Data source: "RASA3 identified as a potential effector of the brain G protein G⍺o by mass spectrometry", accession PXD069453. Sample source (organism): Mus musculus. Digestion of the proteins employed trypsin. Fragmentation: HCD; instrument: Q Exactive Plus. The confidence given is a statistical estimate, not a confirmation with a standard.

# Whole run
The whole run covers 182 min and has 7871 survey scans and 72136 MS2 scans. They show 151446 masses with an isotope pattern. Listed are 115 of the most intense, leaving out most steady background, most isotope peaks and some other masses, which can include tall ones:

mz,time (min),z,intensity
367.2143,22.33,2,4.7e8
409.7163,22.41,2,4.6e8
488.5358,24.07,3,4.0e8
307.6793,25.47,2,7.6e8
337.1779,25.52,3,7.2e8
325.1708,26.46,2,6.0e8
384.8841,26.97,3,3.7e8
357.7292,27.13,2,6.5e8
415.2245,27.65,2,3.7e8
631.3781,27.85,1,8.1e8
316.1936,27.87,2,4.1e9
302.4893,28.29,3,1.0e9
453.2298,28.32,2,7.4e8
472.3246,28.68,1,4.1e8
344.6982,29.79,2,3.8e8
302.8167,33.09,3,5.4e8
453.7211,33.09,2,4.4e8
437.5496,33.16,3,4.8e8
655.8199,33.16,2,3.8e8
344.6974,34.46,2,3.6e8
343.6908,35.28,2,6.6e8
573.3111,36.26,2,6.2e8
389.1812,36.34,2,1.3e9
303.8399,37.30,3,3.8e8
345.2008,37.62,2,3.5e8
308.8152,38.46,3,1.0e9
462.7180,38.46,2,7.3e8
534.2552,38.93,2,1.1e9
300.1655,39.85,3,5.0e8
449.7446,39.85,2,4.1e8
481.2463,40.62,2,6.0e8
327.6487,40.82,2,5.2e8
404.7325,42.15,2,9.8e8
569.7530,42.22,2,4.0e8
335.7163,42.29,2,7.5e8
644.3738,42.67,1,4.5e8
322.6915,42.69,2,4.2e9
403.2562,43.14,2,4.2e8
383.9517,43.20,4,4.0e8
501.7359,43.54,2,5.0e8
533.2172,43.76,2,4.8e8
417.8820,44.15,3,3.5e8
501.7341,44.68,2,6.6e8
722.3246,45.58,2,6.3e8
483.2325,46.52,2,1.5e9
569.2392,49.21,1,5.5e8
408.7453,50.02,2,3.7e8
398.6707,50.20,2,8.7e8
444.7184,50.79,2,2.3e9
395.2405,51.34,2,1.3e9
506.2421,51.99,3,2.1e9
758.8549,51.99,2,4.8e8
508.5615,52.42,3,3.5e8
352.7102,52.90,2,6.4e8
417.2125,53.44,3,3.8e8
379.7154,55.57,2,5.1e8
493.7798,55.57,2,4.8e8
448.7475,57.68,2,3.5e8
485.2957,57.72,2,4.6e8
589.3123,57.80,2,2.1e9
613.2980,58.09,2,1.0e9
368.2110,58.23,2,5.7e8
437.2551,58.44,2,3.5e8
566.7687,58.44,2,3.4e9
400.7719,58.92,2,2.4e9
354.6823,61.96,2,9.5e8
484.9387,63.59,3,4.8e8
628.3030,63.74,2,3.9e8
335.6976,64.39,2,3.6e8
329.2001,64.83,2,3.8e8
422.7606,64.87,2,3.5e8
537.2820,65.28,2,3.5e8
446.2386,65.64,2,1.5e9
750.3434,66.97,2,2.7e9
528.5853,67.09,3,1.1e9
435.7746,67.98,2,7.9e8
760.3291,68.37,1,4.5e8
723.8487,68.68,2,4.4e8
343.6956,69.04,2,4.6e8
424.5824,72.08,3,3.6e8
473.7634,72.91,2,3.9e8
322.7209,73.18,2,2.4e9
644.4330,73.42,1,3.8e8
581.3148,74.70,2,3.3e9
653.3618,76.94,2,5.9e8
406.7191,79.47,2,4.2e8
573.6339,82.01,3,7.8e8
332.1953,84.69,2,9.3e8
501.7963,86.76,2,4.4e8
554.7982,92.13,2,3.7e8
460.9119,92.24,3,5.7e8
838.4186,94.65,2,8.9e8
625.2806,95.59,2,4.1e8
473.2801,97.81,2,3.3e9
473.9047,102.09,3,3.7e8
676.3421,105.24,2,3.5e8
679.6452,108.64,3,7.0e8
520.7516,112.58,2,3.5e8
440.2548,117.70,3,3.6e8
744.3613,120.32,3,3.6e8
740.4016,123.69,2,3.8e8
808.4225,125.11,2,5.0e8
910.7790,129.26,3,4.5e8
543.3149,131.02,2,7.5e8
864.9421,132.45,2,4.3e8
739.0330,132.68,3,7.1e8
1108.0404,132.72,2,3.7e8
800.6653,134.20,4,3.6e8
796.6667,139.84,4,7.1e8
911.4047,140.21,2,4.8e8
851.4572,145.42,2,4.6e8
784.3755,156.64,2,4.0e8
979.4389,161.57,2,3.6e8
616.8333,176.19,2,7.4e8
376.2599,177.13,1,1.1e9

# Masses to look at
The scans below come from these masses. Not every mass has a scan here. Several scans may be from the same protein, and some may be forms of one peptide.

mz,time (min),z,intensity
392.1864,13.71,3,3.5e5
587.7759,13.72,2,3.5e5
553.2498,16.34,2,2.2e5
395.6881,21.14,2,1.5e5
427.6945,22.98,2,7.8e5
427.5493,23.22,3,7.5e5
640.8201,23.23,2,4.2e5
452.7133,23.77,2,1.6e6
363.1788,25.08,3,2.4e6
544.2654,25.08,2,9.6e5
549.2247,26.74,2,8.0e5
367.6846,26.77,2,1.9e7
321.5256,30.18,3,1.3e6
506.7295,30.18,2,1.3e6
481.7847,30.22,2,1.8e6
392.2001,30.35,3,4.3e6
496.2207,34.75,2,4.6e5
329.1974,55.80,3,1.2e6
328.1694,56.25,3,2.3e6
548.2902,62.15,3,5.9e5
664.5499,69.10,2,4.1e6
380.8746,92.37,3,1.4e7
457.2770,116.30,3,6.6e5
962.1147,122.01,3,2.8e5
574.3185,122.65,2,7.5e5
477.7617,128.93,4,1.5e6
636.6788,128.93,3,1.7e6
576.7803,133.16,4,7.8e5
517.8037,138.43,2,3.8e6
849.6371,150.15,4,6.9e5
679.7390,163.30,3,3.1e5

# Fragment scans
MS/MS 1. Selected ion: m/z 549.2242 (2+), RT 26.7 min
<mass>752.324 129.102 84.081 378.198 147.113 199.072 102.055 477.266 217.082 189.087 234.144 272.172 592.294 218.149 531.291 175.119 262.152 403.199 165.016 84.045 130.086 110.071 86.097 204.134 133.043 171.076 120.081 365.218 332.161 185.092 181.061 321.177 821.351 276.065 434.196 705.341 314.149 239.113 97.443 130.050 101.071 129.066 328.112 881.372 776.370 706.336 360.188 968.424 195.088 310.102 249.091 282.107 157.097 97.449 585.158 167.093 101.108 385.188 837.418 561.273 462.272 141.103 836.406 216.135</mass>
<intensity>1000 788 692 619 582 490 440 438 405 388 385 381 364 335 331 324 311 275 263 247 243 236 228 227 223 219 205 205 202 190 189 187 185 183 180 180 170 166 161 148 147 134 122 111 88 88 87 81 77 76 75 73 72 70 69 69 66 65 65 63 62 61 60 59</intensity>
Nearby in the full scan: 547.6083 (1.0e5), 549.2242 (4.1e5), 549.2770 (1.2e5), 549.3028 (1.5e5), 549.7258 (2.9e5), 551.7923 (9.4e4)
Assignment: (ac)-SSEC(cam)DVGSSK (confidence 0.99)
From: Sorbin and SH3 domain-containing protein 1 (Sorbs1, Q62417)
Peak assignments: {"147.113": "y1", "234.144": "y2", "321.177": "y3", "378.198": "y4", "477.266": "y5", "592.294": "y6", "752.324": "y7", "881.372": "y8", "130.050": "b1", "217.082": "b2", "129.102": "y1-H2O", "130.086": "y1-NH3", "216.135": "y2-H2O", "360.188": "y4-H2O", "199.072": "b2-H2O", "328.112": "b3-H2O", "102.055": "a1", "189.087": "a2", "157.097": "internal VG", "276.065": "internal C(cam)D", "84.045": "imm(E-H2O)", "84.081": "imm(K-NH3)", "101.108": "imm(K)", "133.043": "imm(C(cam))"}

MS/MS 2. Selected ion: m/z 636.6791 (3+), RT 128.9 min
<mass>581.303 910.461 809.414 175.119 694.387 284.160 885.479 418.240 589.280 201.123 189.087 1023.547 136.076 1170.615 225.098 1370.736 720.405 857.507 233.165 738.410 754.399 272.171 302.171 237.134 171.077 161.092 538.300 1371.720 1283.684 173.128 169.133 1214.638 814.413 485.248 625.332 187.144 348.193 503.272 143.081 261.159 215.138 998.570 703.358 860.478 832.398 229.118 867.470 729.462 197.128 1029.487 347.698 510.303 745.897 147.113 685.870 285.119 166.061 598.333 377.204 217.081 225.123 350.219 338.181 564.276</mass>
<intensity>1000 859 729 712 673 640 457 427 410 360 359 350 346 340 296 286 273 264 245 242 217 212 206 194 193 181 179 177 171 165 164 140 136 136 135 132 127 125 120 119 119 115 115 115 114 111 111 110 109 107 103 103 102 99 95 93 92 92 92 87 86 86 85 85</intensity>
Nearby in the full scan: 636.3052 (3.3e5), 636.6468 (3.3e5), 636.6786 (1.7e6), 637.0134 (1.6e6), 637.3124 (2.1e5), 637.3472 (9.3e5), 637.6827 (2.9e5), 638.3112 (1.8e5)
Assignment: STLVHSLFLTDLYKDR (confidence 0.99)
From: Septin-5 (Septin5, Q9Z2Q6)
Peak assignments: {"175.119": "y1", "418.240": "y3", "581.303": "y4", "694.387": "y5", "347.698": "y5^2+", "809.414": "y6", "910.461": "y7", "1023.547": "y8", "1170.615": "y9", "1370.736": "y11", "685.870": "y11^2+", "754.399": "y12^2+", "860.478": "y14^2+", "189.087": "b2", "302.171": "b3", "538.300": "b5", "625.332": "b6", "738.410": "b7", "885.479": "b8", "998.570": "b9", "1214.638": "b11", "745.897": "b13^2+", "564.276": "y4-NH3", "503.272": "y8-H2O^2+", "171.077": "b2-H2O", "284.160": "b3-H2O", "720.405": "b7-H2O", "161.092": "a2", "510.303": "a5", "173.128": "internal SL-CO", "187.144": "internal TL-CO", "197.128": "internal TL-H2O", "201.123": "internal SL", "215.138": "internal TL", "217.081": "internal TD", "225.098": "internal HS", "229.118": "internal DL", "233.165": "internal LF-CO", "237.134": "internal VH", "261.159": "internal LF", "338.181": "internal HSL", "348.193": "internal SLF", "350.219": "internal LVH", "485.248": "internal HSLF", "136.076": "imm(Y)"}

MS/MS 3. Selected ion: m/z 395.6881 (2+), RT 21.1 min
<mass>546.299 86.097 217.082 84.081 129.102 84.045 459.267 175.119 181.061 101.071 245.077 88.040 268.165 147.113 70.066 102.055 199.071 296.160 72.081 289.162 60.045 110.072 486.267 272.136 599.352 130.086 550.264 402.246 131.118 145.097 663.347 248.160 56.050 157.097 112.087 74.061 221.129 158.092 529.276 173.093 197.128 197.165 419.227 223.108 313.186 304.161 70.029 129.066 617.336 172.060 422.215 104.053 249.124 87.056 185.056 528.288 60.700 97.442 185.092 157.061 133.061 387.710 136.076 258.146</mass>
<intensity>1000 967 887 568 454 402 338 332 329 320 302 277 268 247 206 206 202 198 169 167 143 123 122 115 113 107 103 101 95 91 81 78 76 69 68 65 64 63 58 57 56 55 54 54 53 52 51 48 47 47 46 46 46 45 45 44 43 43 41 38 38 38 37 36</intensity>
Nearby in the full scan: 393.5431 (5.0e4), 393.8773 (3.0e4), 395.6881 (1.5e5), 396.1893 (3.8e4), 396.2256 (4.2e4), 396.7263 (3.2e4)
Assignment: DESGLNR (confidence 0.85); else something else (confidence 0.15)
From: Septin-5 (Septin5, Q9Z2Q6) (or a close relative)
Peak assignments: {"175.119": "y1", "289.162": "y2", "402.246": "y3", "459.267": "y4", "546.299": "y5", "245.077": "b2", "158.092": "y1-NH3", "272.136": "y2-NH3", "528.288": "y5-H2O", "529.276": "y5-NH3", "88.040": "a1", "217.082": "a2", "258.146": "internal SGL", "60.045": "imm(S)", "84.045": "imm(E-H2O)", "86.097": "imm(L/I)", "87.056": "imm(N)", "102.055": "imm(E)", "112.087": "imm(R-NH3)"}

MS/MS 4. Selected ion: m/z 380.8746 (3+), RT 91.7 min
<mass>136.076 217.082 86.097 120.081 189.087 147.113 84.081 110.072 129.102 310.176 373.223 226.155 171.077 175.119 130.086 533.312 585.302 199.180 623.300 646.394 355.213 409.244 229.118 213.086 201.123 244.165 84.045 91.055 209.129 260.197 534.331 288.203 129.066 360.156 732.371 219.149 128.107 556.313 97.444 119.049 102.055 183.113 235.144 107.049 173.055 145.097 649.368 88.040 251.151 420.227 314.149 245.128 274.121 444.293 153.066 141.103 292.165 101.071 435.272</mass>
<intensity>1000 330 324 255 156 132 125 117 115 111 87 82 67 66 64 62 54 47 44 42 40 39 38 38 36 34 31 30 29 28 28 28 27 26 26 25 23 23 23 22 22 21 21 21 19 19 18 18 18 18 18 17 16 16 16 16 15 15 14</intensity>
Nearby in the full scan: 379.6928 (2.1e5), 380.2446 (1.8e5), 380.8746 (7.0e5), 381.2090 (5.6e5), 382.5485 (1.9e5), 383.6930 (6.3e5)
Assignment: KPFPDFVYK (confidence 0.99)
From: Dihydropyrimidinase-related protein 2 (Dpysl2, O08553)
Peak assignments: {"147.113": "y1", "310.176": "y2", "409.244": "y3", "556.313": "y4", "226.155": "b2", "373.223": "b3", "585.302": "b5", "732.371": "b6", "129.102": "y1-H2O", "130.086": "y1-NH3", "292.165": "y2-H2O", "209.129": "b2-NH3", "355.213": "b3-H2O", "213.086": "internal PD", "245.128": "internal PF", "360.156": "internal FPD", "84.081": "imm(K-NH3)", "88.040": "imm(D)", "120.081": "imm(F)", "136.076": "imm(Y)"}

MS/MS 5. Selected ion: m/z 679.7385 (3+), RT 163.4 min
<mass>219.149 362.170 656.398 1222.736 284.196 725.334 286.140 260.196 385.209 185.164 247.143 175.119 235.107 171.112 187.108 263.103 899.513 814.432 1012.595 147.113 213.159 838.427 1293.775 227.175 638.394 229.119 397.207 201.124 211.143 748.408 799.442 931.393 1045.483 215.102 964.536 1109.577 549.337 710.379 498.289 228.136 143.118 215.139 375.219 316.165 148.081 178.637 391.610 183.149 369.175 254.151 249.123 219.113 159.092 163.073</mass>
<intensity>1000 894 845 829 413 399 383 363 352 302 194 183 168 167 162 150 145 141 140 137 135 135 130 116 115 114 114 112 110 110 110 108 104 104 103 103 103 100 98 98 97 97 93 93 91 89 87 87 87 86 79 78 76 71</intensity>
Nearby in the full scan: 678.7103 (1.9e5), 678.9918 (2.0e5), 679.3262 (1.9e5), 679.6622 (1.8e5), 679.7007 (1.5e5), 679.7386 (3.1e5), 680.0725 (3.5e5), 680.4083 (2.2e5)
Assignment: VFDVAVLAPLLKDPALDLK (confidence 0.99)
From: Carbohydrate sulfotransferase 2 (Chst2, Q80WV3)
Peak assignments: {"147.113": "y1", "260.196": "y2", "375.219": "y3", "656.398": "y6", "899.513": "y8", "1012.595": "y9", "1222.736": "y11", "1293.775": "y12", "247.143": "b2", "362.170": "b3", "498.289": "y9-NH3^2+", "219.149": "a2", "143.118": "internal VA-CO", "171.112": "internal VA", "183.149": "internal PL-CO", "185.164": "internal VL-CO", "187.108": "internal DV-CO", "201.124": "internal LD-CO", "211.143": "internal PL", "213.159": "internal VL", "215.102": "internal DV", "227.175": "internal LL", "229.119": "internal LD", "235.107": "internal FD-CO", "263.103": "internal FD", "284.196": "internal AVL", "286.140": "internal DVA", "385.209": "internal DVAV", "397.207": "internal DPAL"}

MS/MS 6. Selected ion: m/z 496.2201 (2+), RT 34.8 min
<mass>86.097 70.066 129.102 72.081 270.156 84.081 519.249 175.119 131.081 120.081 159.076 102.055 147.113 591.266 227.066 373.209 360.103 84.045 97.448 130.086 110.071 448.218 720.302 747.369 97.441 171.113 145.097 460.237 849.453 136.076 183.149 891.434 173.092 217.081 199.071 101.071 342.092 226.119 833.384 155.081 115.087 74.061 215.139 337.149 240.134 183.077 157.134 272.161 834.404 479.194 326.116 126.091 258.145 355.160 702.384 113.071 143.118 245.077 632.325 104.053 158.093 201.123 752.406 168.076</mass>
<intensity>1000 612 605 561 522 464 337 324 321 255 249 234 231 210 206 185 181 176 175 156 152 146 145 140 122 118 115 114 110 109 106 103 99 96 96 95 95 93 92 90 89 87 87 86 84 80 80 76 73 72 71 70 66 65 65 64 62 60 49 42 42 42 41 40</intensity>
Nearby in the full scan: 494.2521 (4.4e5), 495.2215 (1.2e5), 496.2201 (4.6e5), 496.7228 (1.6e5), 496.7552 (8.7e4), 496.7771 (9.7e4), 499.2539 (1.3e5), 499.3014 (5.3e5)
Assignment: (ac)-SDDIASADR (confidence 0.85); else something else (confidence 0.15)
From: CaM kinase-like vesicle-associated protein (Camkv, Q3UHL1)
Peak assignments: {"175.119": "y1", "448.218": "y4", "519.249": "y5", "632.325": "y6", "747.369": "y7", "245.077": "b2", "360.103": "b3", "158.093": "y1-NH3", "227.066": "b2-H2O", "342.092": "b3-H2O", "102.055": "a1", "217.081": "a2", "272.161": "internal IAS", "86.097": "imm(L/I)"}

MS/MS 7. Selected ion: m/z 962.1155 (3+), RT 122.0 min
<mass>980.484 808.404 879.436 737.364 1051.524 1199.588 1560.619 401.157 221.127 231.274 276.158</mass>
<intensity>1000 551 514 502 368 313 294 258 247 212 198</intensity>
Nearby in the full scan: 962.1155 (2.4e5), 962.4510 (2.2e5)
Assignment: no confident match

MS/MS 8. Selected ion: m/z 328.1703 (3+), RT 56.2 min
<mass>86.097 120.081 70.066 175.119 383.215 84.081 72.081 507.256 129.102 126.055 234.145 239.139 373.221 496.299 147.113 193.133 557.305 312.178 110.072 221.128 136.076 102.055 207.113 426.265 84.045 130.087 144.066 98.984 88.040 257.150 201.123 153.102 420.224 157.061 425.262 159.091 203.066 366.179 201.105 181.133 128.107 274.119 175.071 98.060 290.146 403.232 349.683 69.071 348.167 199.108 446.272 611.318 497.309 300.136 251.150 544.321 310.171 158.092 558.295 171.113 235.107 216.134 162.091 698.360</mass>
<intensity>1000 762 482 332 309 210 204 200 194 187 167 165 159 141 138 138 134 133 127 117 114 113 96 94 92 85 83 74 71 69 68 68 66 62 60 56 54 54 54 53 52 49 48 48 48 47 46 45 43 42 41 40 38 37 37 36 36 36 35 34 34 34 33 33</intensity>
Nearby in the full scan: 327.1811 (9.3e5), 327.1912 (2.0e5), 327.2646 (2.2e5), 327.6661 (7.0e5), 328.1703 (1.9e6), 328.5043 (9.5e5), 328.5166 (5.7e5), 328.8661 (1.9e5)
Assignment: HLDVDLDR (confidence 0.95)
From: Brefeldin A-inhibited guanine nucleotide-exchange protein 2 (Arfgef2, A2A5R2)
Peak assignments: {"175.119": "y1", "290.146": "y2", "403.232": "y3", "251.150": "b2", "366.179": "b3", "158.092": "y1-NH3", "348.167": "b3-H2O", "72.081": "imm(V)", "86.097": "imm(L/I)", "88.040": "imm(D)", "110.072": "imm(H)"}

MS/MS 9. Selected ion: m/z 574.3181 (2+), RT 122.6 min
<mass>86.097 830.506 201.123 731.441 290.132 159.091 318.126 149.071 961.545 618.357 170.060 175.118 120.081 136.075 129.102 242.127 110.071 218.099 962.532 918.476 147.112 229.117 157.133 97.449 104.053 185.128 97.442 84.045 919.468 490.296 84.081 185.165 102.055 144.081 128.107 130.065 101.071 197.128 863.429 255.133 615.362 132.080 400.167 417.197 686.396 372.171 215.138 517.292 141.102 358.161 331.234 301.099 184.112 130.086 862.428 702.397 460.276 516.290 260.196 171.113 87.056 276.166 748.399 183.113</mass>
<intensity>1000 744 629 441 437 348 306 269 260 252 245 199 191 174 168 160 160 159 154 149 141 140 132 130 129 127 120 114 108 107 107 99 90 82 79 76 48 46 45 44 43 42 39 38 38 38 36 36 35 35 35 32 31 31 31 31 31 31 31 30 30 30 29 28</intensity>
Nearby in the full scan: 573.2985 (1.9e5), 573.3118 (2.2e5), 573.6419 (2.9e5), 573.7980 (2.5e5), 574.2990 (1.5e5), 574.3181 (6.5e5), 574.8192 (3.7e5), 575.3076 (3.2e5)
Assignment: WMVIQTLTR (confidence 0.99)
From: Brefeldin A-inhibited guanine nucleotide-exchange protein 2 (Arfgef2, A2A5R2) (or a close relative)
Peak assignments: {"175.118": "y1", "276.166": "y2", "490.296": "y4", "618.357": "y5", "731.441": "y6", "830.506": "y7", "961.545": "y8", "318.126": "b2", "417.197": "b3", "290.132": "a2", "197.128": "internal TL-H2O", "215.138": "internal TL", "84.045": "imm(Q-NH3)", "86.097": "imm(L/I)", "101.071": "imm(Q)", "104.053": "imm(M)", "159.091": "imm(W)"}
Looks chimeric with: DLSEELEALK, 2+, precursor 573.80. Ions: y1 147.112, b2 229.117, y2 260.196, y3 331.234, y4 460.276, y6 702.397, y8 918.476

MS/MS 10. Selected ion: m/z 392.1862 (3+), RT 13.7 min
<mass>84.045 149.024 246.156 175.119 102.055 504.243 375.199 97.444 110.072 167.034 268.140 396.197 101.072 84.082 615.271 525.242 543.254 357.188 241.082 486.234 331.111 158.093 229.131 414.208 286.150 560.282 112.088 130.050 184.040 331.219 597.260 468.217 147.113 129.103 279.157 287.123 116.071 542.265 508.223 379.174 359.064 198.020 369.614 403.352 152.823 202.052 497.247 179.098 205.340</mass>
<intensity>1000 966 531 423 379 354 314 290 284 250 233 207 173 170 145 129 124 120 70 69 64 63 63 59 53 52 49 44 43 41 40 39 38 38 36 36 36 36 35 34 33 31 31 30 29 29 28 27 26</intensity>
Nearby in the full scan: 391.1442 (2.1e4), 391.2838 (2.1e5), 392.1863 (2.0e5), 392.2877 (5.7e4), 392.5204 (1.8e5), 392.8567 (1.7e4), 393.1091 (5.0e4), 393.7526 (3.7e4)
Assignment: ERQEQEEAR (confidence 0.99)
From: Src substrate cortactin (Cttn, Q60598)
Peak assignments: {"175.119": "y1", "246.156": "y2", "375.199": "y3", "504.243": "y4", "286.150": "b2", "414.208": "b3", "543.254": "b4", "158.093": "y1-NH3", "229.131": "y2-NH3", "357.188": "y3-H2O", "179.098": "y3-H2O^2+", "486.234": "y4-H2O", "615.271": "y5-NH3", "268.140": "b2-H2O", "396.197": "b3-H2O", "525.242": "b4-H2O", "102.055": "a1", "542.265": "internal RQEQ", "84.045": "imm(E-H2O)", "101.072": "imm(Q)", "112.088": "imm(R-NH3)"}

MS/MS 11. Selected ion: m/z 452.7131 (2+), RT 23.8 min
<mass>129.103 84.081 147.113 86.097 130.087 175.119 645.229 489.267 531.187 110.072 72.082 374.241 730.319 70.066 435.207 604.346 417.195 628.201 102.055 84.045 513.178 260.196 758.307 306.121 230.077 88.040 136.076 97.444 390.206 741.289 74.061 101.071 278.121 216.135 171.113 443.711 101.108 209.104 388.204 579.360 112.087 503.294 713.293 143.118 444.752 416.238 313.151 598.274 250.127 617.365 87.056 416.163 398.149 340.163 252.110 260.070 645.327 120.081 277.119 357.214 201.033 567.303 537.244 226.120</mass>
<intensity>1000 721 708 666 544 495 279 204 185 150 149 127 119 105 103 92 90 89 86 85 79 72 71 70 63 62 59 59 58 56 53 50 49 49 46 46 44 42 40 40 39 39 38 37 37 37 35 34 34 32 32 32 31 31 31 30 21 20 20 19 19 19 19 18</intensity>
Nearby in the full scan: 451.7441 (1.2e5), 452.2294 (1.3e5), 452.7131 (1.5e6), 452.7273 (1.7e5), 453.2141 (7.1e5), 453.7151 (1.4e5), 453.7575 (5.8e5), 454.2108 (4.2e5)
Assignment: C(pyrocam)GSKDNIK (confidence 0.75); else something else (confidence 0.25)
From: Microtubule-associated protein tau (Mapt, P10637) (or a close relative), if the peptide is right
Peak assignments: {"147.113": "y1", "260.196": "y2", "374.241": "y3", "489.267": "y4", "617.365": "y5", "201.033": "b2", "416.163": "b4", "531.187": "b5", "645.229": "b6", "758.307": "b7", "129.103": "y1-H2O", "130.087": "y1-NH3", "357.214": "y3-NH3", "398.149": "b4-H2O", "513.178": "b5-H2O", "628.201": "b6-NH3", "741.289": "b7-NH3", "260.070": "a3", "730.319": "a7", "443.711": "precursor-H2O^2+", "216.135": "internal SK", "230.077": "internal DN", "84.081": "imm(K-NH3)", "86.097": "imm(L/I)", "87.056": "imm(N)", "88.040": "imm(D)", "101.108": "imm(K)"}

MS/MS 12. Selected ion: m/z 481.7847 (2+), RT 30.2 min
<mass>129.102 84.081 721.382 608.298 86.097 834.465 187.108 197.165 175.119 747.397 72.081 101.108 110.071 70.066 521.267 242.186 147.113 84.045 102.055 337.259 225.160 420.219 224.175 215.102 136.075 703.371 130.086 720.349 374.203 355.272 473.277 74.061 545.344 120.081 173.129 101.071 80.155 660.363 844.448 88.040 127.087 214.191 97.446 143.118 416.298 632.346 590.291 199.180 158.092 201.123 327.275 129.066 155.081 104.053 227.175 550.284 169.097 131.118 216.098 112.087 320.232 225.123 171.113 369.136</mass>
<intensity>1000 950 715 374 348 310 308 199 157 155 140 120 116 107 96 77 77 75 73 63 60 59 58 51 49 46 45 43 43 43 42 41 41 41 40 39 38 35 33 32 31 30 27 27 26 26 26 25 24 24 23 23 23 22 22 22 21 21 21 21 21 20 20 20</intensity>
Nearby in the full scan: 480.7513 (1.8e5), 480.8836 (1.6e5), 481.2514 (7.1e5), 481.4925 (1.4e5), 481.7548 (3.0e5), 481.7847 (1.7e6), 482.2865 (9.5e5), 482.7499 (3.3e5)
Assignment: KLLSTGTSR (confidence 0.99)
From: Coronin-2A (Coro2a, Q8C0P5)
Peak assignments: {"175.119": "y1", "420.219": "y4", "521.267": "y5", "608.298": "y6", "721.382": "y7", "834.465": "y8", "242.186": "b2", "355.272": "b3", "158.092": "y1-NH3", "590.291": "y6-H2O", "703.371": "y7-H2O", "224.175": "b2-H2O", "225.160": "b2-NH3", "337.259": "b3-H2O", "101.108": "a1", "214.191": "a2", "327.275": "a3", "74.061": "imm(T)", "84.081": "imm(K-NH3)", "86.097": "imm(L/I)", "112.087": "imm(R-NH3)"}

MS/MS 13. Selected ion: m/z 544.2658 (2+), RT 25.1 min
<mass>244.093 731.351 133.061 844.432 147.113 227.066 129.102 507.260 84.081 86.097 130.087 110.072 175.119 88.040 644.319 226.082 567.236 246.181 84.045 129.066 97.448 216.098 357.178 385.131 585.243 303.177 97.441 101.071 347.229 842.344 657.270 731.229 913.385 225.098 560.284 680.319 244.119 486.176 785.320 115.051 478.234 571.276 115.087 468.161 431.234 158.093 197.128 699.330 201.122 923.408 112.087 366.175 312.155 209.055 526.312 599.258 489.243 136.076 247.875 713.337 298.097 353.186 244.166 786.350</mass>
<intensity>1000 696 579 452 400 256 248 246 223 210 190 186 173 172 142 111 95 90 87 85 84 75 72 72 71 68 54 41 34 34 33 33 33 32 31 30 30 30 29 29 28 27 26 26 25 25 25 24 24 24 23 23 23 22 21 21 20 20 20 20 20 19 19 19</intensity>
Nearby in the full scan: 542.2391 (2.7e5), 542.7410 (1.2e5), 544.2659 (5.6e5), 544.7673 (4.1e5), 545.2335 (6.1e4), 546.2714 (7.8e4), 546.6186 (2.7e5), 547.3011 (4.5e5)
Assignment: DQISHC(cam)TVK (confidence 0.99)
From: E3 ubiquitin-protein ligase TRIM9 (Trim9, Q8C7M3)
Peak assignments: {"147.113": "y1", "246.181": "y2", "347.229": "y3", "507.260": "y4", "644.319": "y5", "731.351": "y6", "366.175": "y6^2+", "844.432": "y7", "244.093": "b2", "357.178": "b3", "842.344": "b7", "129.102": "y1-H2O", "130.087": "y1-NH3", "713.337": "y6-H2O", "478.234": "y8-NH3^2+", "226.082": "b2-H2O", "227.066": "b2-NH3", "923.408": "b8-H2O", "88.040": "a1", "216.098": "a2", "201.122": "internal IS", "225.098": "internal SH", "298.097": "internal HC(cam)", "385.131": "internal SHC(cam)", "486.176": "internal SHC(cam)T", "84.045": "imm(Q-NH3)", "84.081": "imm(K-NH3)", "86.097": "imm(L/I)", "101.071": "imm(Q)", "110.072": "imm(H)"}

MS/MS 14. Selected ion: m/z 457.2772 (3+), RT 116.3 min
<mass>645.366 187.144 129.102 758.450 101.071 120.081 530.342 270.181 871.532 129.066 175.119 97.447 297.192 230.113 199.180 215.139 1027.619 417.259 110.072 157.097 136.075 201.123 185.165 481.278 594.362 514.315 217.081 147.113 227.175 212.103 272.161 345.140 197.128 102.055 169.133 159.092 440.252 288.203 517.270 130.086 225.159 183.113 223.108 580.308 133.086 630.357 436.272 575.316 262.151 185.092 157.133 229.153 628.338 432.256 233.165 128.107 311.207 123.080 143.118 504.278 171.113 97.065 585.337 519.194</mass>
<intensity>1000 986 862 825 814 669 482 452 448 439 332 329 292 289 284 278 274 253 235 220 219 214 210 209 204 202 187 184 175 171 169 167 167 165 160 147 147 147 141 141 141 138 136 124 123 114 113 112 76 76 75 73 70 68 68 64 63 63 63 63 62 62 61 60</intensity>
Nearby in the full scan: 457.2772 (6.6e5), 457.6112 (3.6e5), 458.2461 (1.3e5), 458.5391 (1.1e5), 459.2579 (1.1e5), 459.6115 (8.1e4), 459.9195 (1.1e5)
Assignment: GATIGVLLDLNRK (confidence 0.99)
From: E3 ubiquitin-protein ligase TRIM9 (Trim9, Q8C7M3)
Peak assignments: {"147.113": "y1", "417.259": "y3", "530.342": "y4", "645.366": "y5", "758.450": "y6", "871.532": "y7", "436.272": "y7^2+", "1027.619": "y9", "514.315": "y9^2+", "129.066": "b2", "230.113": "b3", "129.102": "y1-H2O", "130.086": "y1-NH3", "628.338": "y5-NH3", "212.103": "b3-H2O", "481.278": "b6-H2O", "594.362": "b7-H2O", "101.071": "a2", "270.181": "internal IGV", "272.161": "internal TIG"}

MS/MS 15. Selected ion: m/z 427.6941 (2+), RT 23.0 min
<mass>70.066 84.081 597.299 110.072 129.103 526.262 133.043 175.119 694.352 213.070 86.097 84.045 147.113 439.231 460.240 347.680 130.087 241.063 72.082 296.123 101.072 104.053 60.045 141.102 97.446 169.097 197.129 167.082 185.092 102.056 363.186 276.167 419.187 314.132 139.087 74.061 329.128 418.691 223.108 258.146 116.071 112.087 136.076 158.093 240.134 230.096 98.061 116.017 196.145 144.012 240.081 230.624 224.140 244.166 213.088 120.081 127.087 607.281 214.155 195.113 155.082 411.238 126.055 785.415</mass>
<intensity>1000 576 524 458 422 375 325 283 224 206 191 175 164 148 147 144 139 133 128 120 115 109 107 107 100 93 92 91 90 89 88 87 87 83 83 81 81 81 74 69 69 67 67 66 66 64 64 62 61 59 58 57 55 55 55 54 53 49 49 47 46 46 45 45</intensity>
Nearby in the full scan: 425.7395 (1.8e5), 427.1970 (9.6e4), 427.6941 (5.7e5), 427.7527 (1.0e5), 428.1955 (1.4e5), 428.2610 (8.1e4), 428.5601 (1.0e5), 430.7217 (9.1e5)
Assignment: C(cam)PASYTR (confidence 0.99)
From: Sorbin and SH3 domain-containing protein 1 (Sorbs1, Q62417) (or a close relative)
Peak assignments: {"175.119": "y1", "276.167": "y2", "439.231": "y3", "526.262": "y4", "597.299": "y5", "694.352": "y6", "347.680": "y6^2+", "329.128": "b3", "158.093": "y1-NH3", "240.081": "b2-H2O", "133.043": "a1", "230.096": "a2", "418.691": "precursor-H2O^2+", "60.045": "imm(S)", "70.066": "imm(P)", "74.061": "imm(T)", "112.087": "imm(R-NH3)", "136.076": "imm(Y)"}

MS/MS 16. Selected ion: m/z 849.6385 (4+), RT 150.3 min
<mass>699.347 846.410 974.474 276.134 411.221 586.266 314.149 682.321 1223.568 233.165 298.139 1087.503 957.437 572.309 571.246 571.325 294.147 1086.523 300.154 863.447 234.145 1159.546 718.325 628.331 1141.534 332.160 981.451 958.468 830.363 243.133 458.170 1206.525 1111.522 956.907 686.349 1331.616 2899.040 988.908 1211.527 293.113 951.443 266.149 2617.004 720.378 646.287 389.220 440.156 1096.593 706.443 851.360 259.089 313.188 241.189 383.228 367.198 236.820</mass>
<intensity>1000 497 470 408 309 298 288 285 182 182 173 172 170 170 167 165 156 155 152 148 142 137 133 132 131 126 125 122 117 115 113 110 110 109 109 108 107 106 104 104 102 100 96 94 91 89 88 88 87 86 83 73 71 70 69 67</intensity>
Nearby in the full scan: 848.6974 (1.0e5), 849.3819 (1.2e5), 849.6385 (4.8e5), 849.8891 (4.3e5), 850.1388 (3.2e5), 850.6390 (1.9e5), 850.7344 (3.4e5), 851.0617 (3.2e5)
Assignment: no confident match

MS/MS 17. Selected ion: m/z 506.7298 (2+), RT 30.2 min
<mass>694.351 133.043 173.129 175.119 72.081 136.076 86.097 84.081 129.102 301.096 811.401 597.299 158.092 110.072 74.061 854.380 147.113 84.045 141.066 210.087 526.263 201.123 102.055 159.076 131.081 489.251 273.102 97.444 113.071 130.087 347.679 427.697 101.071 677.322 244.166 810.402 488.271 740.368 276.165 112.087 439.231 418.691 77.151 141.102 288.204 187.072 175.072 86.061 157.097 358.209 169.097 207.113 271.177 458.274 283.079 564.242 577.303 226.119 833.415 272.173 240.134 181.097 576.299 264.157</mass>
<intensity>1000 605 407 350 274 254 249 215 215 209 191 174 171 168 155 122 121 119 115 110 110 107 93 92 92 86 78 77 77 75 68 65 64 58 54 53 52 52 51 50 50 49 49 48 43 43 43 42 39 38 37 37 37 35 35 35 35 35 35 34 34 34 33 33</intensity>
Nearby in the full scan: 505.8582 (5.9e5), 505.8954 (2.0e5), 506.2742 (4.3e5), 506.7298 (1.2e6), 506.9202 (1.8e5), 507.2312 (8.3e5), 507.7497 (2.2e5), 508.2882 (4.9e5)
Relative to scan 15, this peptide measures about 158.07 Da heavier. Recurring here: scan 15's y1, y2, y3, y4, y5, y6 and y6^2+.
Assignment: GTC(cam)PASYTR (confidence 0.99)
From: Sorbin and SH3 domain-containing protein 1 (Sorbs1, Q62417)
Peak assignments: {"175.119": "y1", "276.165": "y2", "439.231": "y3", "526.263": "y4", "597.299": "y5", "694.351": "y6", "347.679": "y6^2+", "854.380": "y7", "427.697": "y7^2+", "159.076": "b2", "158.092": "y1-NH3", "677.322": "y6-NH3", "418.691": "y7-H2O^2+", "141.066": "b2-H2O", "301.096": "b3-H2O", "131.081": "a2", "74.061": "imm(T)", "112.087": "imm(R-NH3)", "133.043": "imm(C(cam))", "136.076": "imm(Y)"}

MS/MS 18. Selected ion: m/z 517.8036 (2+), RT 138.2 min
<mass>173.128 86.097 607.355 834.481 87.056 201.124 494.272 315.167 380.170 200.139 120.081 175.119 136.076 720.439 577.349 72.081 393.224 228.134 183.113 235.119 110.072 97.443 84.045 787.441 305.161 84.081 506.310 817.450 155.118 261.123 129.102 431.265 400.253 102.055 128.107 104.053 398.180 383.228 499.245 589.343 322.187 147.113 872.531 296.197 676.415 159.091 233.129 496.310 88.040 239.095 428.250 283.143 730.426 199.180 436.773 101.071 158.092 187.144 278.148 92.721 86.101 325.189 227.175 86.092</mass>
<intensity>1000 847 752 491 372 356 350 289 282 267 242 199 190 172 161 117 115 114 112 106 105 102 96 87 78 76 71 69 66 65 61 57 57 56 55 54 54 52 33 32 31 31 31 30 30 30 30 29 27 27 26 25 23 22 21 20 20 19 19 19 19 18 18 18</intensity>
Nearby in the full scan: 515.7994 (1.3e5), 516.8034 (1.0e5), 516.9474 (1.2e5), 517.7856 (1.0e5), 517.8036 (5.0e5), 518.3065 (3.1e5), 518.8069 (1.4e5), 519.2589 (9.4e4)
Assignment: SLNILTAFR (confidence 0.99)
From: Endoplasmic reticulum resident protein 29 (Erp29, P57759)
Peak assignments: {"175.119": "y1", "322.187": "y2", "393.224": "y3", "494.272": "y4", "607.355": "y5", "720.439": "y6", "834.481": "y7", "201.124": "b2", "315.167": "b3", "428.250": "b4", "158.092": "y1-NH3", "305.161": "y2-NH3", "589.343": "y5-H2O", "817.450": "y7-NH3", "183.113": "b2-H2O", "173.128": "a2", "400.253": "a4", "199.180": "internal IL-CO", "200.139": "internal LN-CO", "227.175": "internal IL", "228.134": "internal LN", "86.097": "imm(L/I)", "87.056": "imm(N)", "120.081": "imm(F)"}

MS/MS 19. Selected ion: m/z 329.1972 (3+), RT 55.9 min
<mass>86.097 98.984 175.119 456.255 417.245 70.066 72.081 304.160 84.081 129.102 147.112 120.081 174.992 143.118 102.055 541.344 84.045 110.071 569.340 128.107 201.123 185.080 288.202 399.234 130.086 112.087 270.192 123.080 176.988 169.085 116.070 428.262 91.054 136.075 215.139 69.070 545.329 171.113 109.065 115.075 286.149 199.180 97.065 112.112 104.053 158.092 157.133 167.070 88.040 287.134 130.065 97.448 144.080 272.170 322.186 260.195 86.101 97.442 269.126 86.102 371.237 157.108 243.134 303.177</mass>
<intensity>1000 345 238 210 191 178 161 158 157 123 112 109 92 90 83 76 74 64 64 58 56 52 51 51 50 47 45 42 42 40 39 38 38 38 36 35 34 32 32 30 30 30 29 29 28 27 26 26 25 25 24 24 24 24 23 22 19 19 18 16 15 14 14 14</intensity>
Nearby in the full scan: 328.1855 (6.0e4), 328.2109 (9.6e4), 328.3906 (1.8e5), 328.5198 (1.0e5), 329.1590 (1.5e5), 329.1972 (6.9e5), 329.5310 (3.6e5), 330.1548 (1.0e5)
Assignment: RIEGLIER (confidence 0.99)
From: Cullin-3 (Cul3, Q9JLV5)
Peak assignments: {"175.119": "y1", "304.160": "y2", "417.245": "y3", "270.192": "b2", "399.234": "b3", "456.255": "b4", "569.340": "b5", "157.108": "y1-H2O", "158.092": "y1-NH3", "286.149": "y2-H2O", "287.134": "y2-NH3", "371.237": "a3", "428.262": "a4", "541.344": "a5", "143.118": "internal GL-CO", "171.113": "internal GL", "215.139": "internal IE-CO", "243.134": "internal IE", "84.045": "imm(E-H2O)", "86.097": "imm(L/I)", "102.055": "imm(E)", "112.087": "imm(R-NH3)"}

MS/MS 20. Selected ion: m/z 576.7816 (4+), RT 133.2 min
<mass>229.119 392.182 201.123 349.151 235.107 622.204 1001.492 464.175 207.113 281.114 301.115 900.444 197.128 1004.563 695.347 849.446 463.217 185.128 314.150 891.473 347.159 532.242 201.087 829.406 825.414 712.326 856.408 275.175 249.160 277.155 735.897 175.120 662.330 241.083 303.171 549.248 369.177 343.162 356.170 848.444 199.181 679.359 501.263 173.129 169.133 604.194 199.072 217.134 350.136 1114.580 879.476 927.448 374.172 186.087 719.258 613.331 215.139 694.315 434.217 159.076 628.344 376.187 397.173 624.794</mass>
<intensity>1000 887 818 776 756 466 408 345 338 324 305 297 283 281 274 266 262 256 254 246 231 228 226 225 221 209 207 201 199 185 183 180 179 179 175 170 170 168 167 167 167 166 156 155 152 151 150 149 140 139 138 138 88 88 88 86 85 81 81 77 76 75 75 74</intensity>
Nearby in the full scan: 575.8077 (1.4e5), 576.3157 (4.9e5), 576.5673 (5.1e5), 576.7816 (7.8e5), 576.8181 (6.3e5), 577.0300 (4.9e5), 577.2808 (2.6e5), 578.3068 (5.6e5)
Assignment: DSHGTTLLMVASYAGHIDC(cam)VR at M+1 (confidence 0.90)
From: Ankyrin repeat domain 29 (Ankrd29, D3YVV3)
Peak assignments: {"175.120": "y1", "434.217": "y3", "549.248": "y4", "662.330": "y5", "856.408": "y7", "927.448": "y8", "624.794": "y11^2+", "712.326": "b7", "825.414": "b8", "694.315": "b7-H2O"}

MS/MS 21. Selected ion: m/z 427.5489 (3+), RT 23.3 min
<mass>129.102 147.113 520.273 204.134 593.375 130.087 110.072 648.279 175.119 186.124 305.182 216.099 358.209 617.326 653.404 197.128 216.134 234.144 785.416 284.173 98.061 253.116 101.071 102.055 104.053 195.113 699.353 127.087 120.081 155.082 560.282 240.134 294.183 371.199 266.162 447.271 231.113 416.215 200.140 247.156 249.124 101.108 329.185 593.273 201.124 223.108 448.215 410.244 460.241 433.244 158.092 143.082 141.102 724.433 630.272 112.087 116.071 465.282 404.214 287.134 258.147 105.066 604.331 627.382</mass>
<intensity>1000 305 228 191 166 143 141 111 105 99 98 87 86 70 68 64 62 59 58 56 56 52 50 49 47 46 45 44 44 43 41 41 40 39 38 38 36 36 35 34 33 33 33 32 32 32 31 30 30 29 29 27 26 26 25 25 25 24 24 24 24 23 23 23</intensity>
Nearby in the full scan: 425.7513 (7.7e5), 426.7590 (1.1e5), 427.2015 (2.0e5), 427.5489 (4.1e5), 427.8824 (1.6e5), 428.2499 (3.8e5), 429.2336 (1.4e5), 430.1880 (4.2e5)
Assignment: SKTSEDISQASK (confidence 0.99)
From: Actin-binding LIM protein 3 (Ablim3, Q69ZX8)
Peak assignments: {"147.113": "y1", "234.144": "y2", "305.182": "y3", "433.244": "y4", "520.273": "y5", "216.134": "b2", "404.214": "b4", "648.279": "b6", "129.102": "y1-H2O", "130.087": "y1-NH3", "416.215": "y4-NH3", "630.272": "b6-H2O", "287.134": "internal SQA", "101.071": "imm(Q)", "101.108": "imm(K)", "102.055": "imm(E)"}

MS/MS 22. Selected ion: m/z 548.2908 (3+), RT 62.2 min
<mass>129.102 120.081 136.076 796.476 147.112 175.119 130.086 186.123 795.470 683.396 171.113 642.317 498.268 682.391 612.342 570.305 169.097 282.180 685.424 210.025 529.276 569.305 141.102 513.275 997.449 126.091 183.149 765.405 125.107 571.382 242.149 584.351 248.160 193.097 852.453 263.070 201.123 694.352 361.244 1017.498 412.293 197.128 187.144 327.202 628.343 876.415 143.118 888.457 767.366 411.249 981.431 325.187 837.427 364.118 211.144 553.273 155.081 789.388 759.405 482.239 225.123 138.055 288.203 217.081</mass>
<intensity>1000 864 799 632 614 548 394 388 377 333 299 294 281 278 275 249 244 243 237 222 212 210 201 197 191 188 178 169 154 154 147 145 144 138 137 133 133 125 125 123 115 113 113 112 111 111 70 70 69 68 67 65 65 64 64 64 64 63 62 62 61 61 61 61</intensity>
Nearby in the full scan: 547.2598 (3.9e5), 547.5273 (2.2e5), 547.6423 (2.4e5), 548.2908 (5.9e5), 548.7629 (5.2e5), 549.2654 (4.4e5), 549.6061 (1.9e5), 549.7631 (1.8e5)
Assignment: LRENVFQ(deam)EHQTLK (confidence 0.98)
From: Src substrate cortactin (Cttn, Q60598)
Peak assignments: {"147.112": "y1", "361.244": "y3", "513.275": "b4", "612.342": "b5", "759.405": "b6", "888.457": "b7", "1017.498": "b8", "129.102": "y1-H2O", "130.086": "y1-NH3", "584.351": "a5", "120.081": "imm(F)"}

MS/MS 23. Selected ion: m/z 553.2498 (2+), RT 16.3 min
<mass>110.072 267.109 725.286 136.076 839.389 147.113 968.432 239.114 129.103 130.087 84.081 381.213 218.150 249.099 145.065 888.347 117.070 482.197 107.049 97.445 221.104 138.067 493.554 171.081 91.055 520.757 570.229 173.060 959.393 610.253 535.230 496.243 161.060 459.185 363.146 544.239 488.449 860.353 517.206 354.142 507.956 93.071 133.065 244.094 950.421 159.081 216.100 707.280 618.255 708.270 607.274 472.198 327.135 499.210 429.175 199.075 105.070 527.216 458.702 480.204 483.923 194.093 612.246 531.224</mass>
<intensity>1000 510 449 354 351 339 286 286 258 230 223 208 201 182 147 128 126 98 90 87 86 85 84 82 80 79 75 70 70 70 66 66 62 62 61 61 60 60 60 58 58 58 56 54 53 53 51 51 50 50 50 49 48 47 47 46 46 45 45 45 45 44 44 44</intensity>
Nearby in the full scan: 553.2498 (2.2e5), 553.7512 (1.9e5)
Assignment: HESQQDYAK (confidence 0.99)
From: Src substrate cortactin (Cttn, Q60598)
Peak assignments: {"147.113": "y1", "218.150": "y2", "381.213": "y3", "496.243": "y4", "839.389": "y7", "968.432": "y8", "267.109": "b2", "354.142": "b3", "482.197": "b4", "610.253": "b5", "725.286": "b6", "363.146": "b6^2+", "888.347": "b7", "959.393": "b8", "129.103": "y1-H2O", "130.087": "y1-NH3", "607.274": "y5-NH3", "950.421": "y8-H2O", "249.099": "b2-H2O", "707.280": "b6-H2O", "239.114": "a2", "860.353": "a7", "544.239": "precursor-H2O^2+", "216.100": "internal SQ", "244.094": "internal QD", "459.185": "internal SQQD", "84.081": "imm(K-NH3)", "110.072": "imm(H)", "136.076": "imm(Y)"}

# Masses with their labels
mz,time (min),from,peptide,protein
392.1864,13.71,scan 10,ERQEQEEAR,Cttn
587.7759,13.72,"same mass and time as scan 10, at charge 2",ERQEQEEAR,Cttn
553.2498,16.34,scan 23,HESQQDYAK,Cttn
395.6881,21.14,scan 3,DESGLNR,Septin5 (or a close relative)
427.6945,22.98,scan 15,C(cam)PASYTR,Sorbs1 (or a close relative)
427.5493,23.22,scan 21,SKTSEDISQASK,Ablim3
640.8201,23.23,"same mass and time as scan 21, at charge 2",SKTSEDISQASK,Ablim3
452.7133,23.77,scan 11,C(pyrocam)GSKDNIK (uncertain),"Mapt (or a close relative), if the peptide is right"
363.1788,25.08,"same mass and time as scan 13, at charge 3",DQISHC(cam)TVK,Trim9
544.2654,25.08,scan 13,DQISHC(cam)TVK,Trim9
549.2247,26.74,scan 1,(ac)-SSEC(cam)DVGSSK,Sorbs1
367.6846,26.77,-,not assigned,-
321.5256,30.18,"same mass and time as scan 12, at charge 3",KLLSTGTSR,Coro2a
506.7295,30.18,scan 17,GTC(cam)PASYTR,Sorbs1
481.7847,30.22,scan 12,KLLSTGTSR,Coro2a
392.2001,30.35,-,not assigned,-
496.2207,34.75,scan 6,(ac)-SDDIASADR,Camkv
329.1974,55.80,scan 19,RIEGLIER,Cul3
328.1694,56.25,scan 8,HLDVDLDR,Arfgef2
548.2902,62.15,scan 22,LRENVFQ(deam)EHQTLK,Cttn
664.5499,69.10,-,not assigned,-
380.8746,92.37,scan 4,KPFPDFVYK,Dpysl2
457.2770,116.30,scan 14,GATIGVLLDLNRK,Trim9
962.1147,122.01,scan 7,not assigned,-
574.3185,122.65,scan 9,WMVIQTLTR,Arfgef2 (or a close relative)
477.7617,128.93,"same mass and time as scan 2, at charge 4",STLVHSLFLTDLYKDR,Septin5
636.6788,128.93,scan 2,STLVHSLFLTDLYKDR,Septin5
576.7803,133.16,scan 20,DSHGTTLLMVASYAGHIDC(cam)VR at M+1,Ankrd29
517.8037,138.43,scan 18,SLNILTAFR,Erp29
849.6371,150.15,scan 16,not assigned,-
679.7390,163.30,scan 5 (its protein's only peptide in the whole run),VFDVAVLAPLLKDPALDLK,Chst2 (rests on one peptide)

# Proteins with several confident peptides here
- Scans 1, 15 and 17: 3 peptides of Sorbin and SH3 domain-containing protein 1 (Sorbs1, Q62417). These scans cover residues 2-11 and 809-817 of its 1290 residues. 1 of the peptides could also come from a close relative.
- Scans 2 and 3: 2 peptides of Septin-5 (Septin5, Q9Z2Q6). These scans cover residues 58-73 and 139-145 of its 369 residues. 1 of the peptides could also come from a close relative.
- Scans 8 and 9: 2 peptides of Brefeldin A-inhibited guanine nucleotide-exchange protein 2 (Arfgef2, A2A5R2). These scans cover residues 504-512 and 1509-1516 of its 1792 residues. 1 of the peptides could also come from a close relative.
- Scans 10, 22 and 23: 3 peptides of Src substrate cortactin (Cttn, Q60598). These scans cover residues 58-70, 296-304 and 380-388 of its 546 residues.
- Scans 13 and 14: 2 peptides of E3 ubiquitin-protein ligase TRIM9 (Trim9, Q8C7M3). These scans cover residues 351-359 and 740-752 of its 817 residues.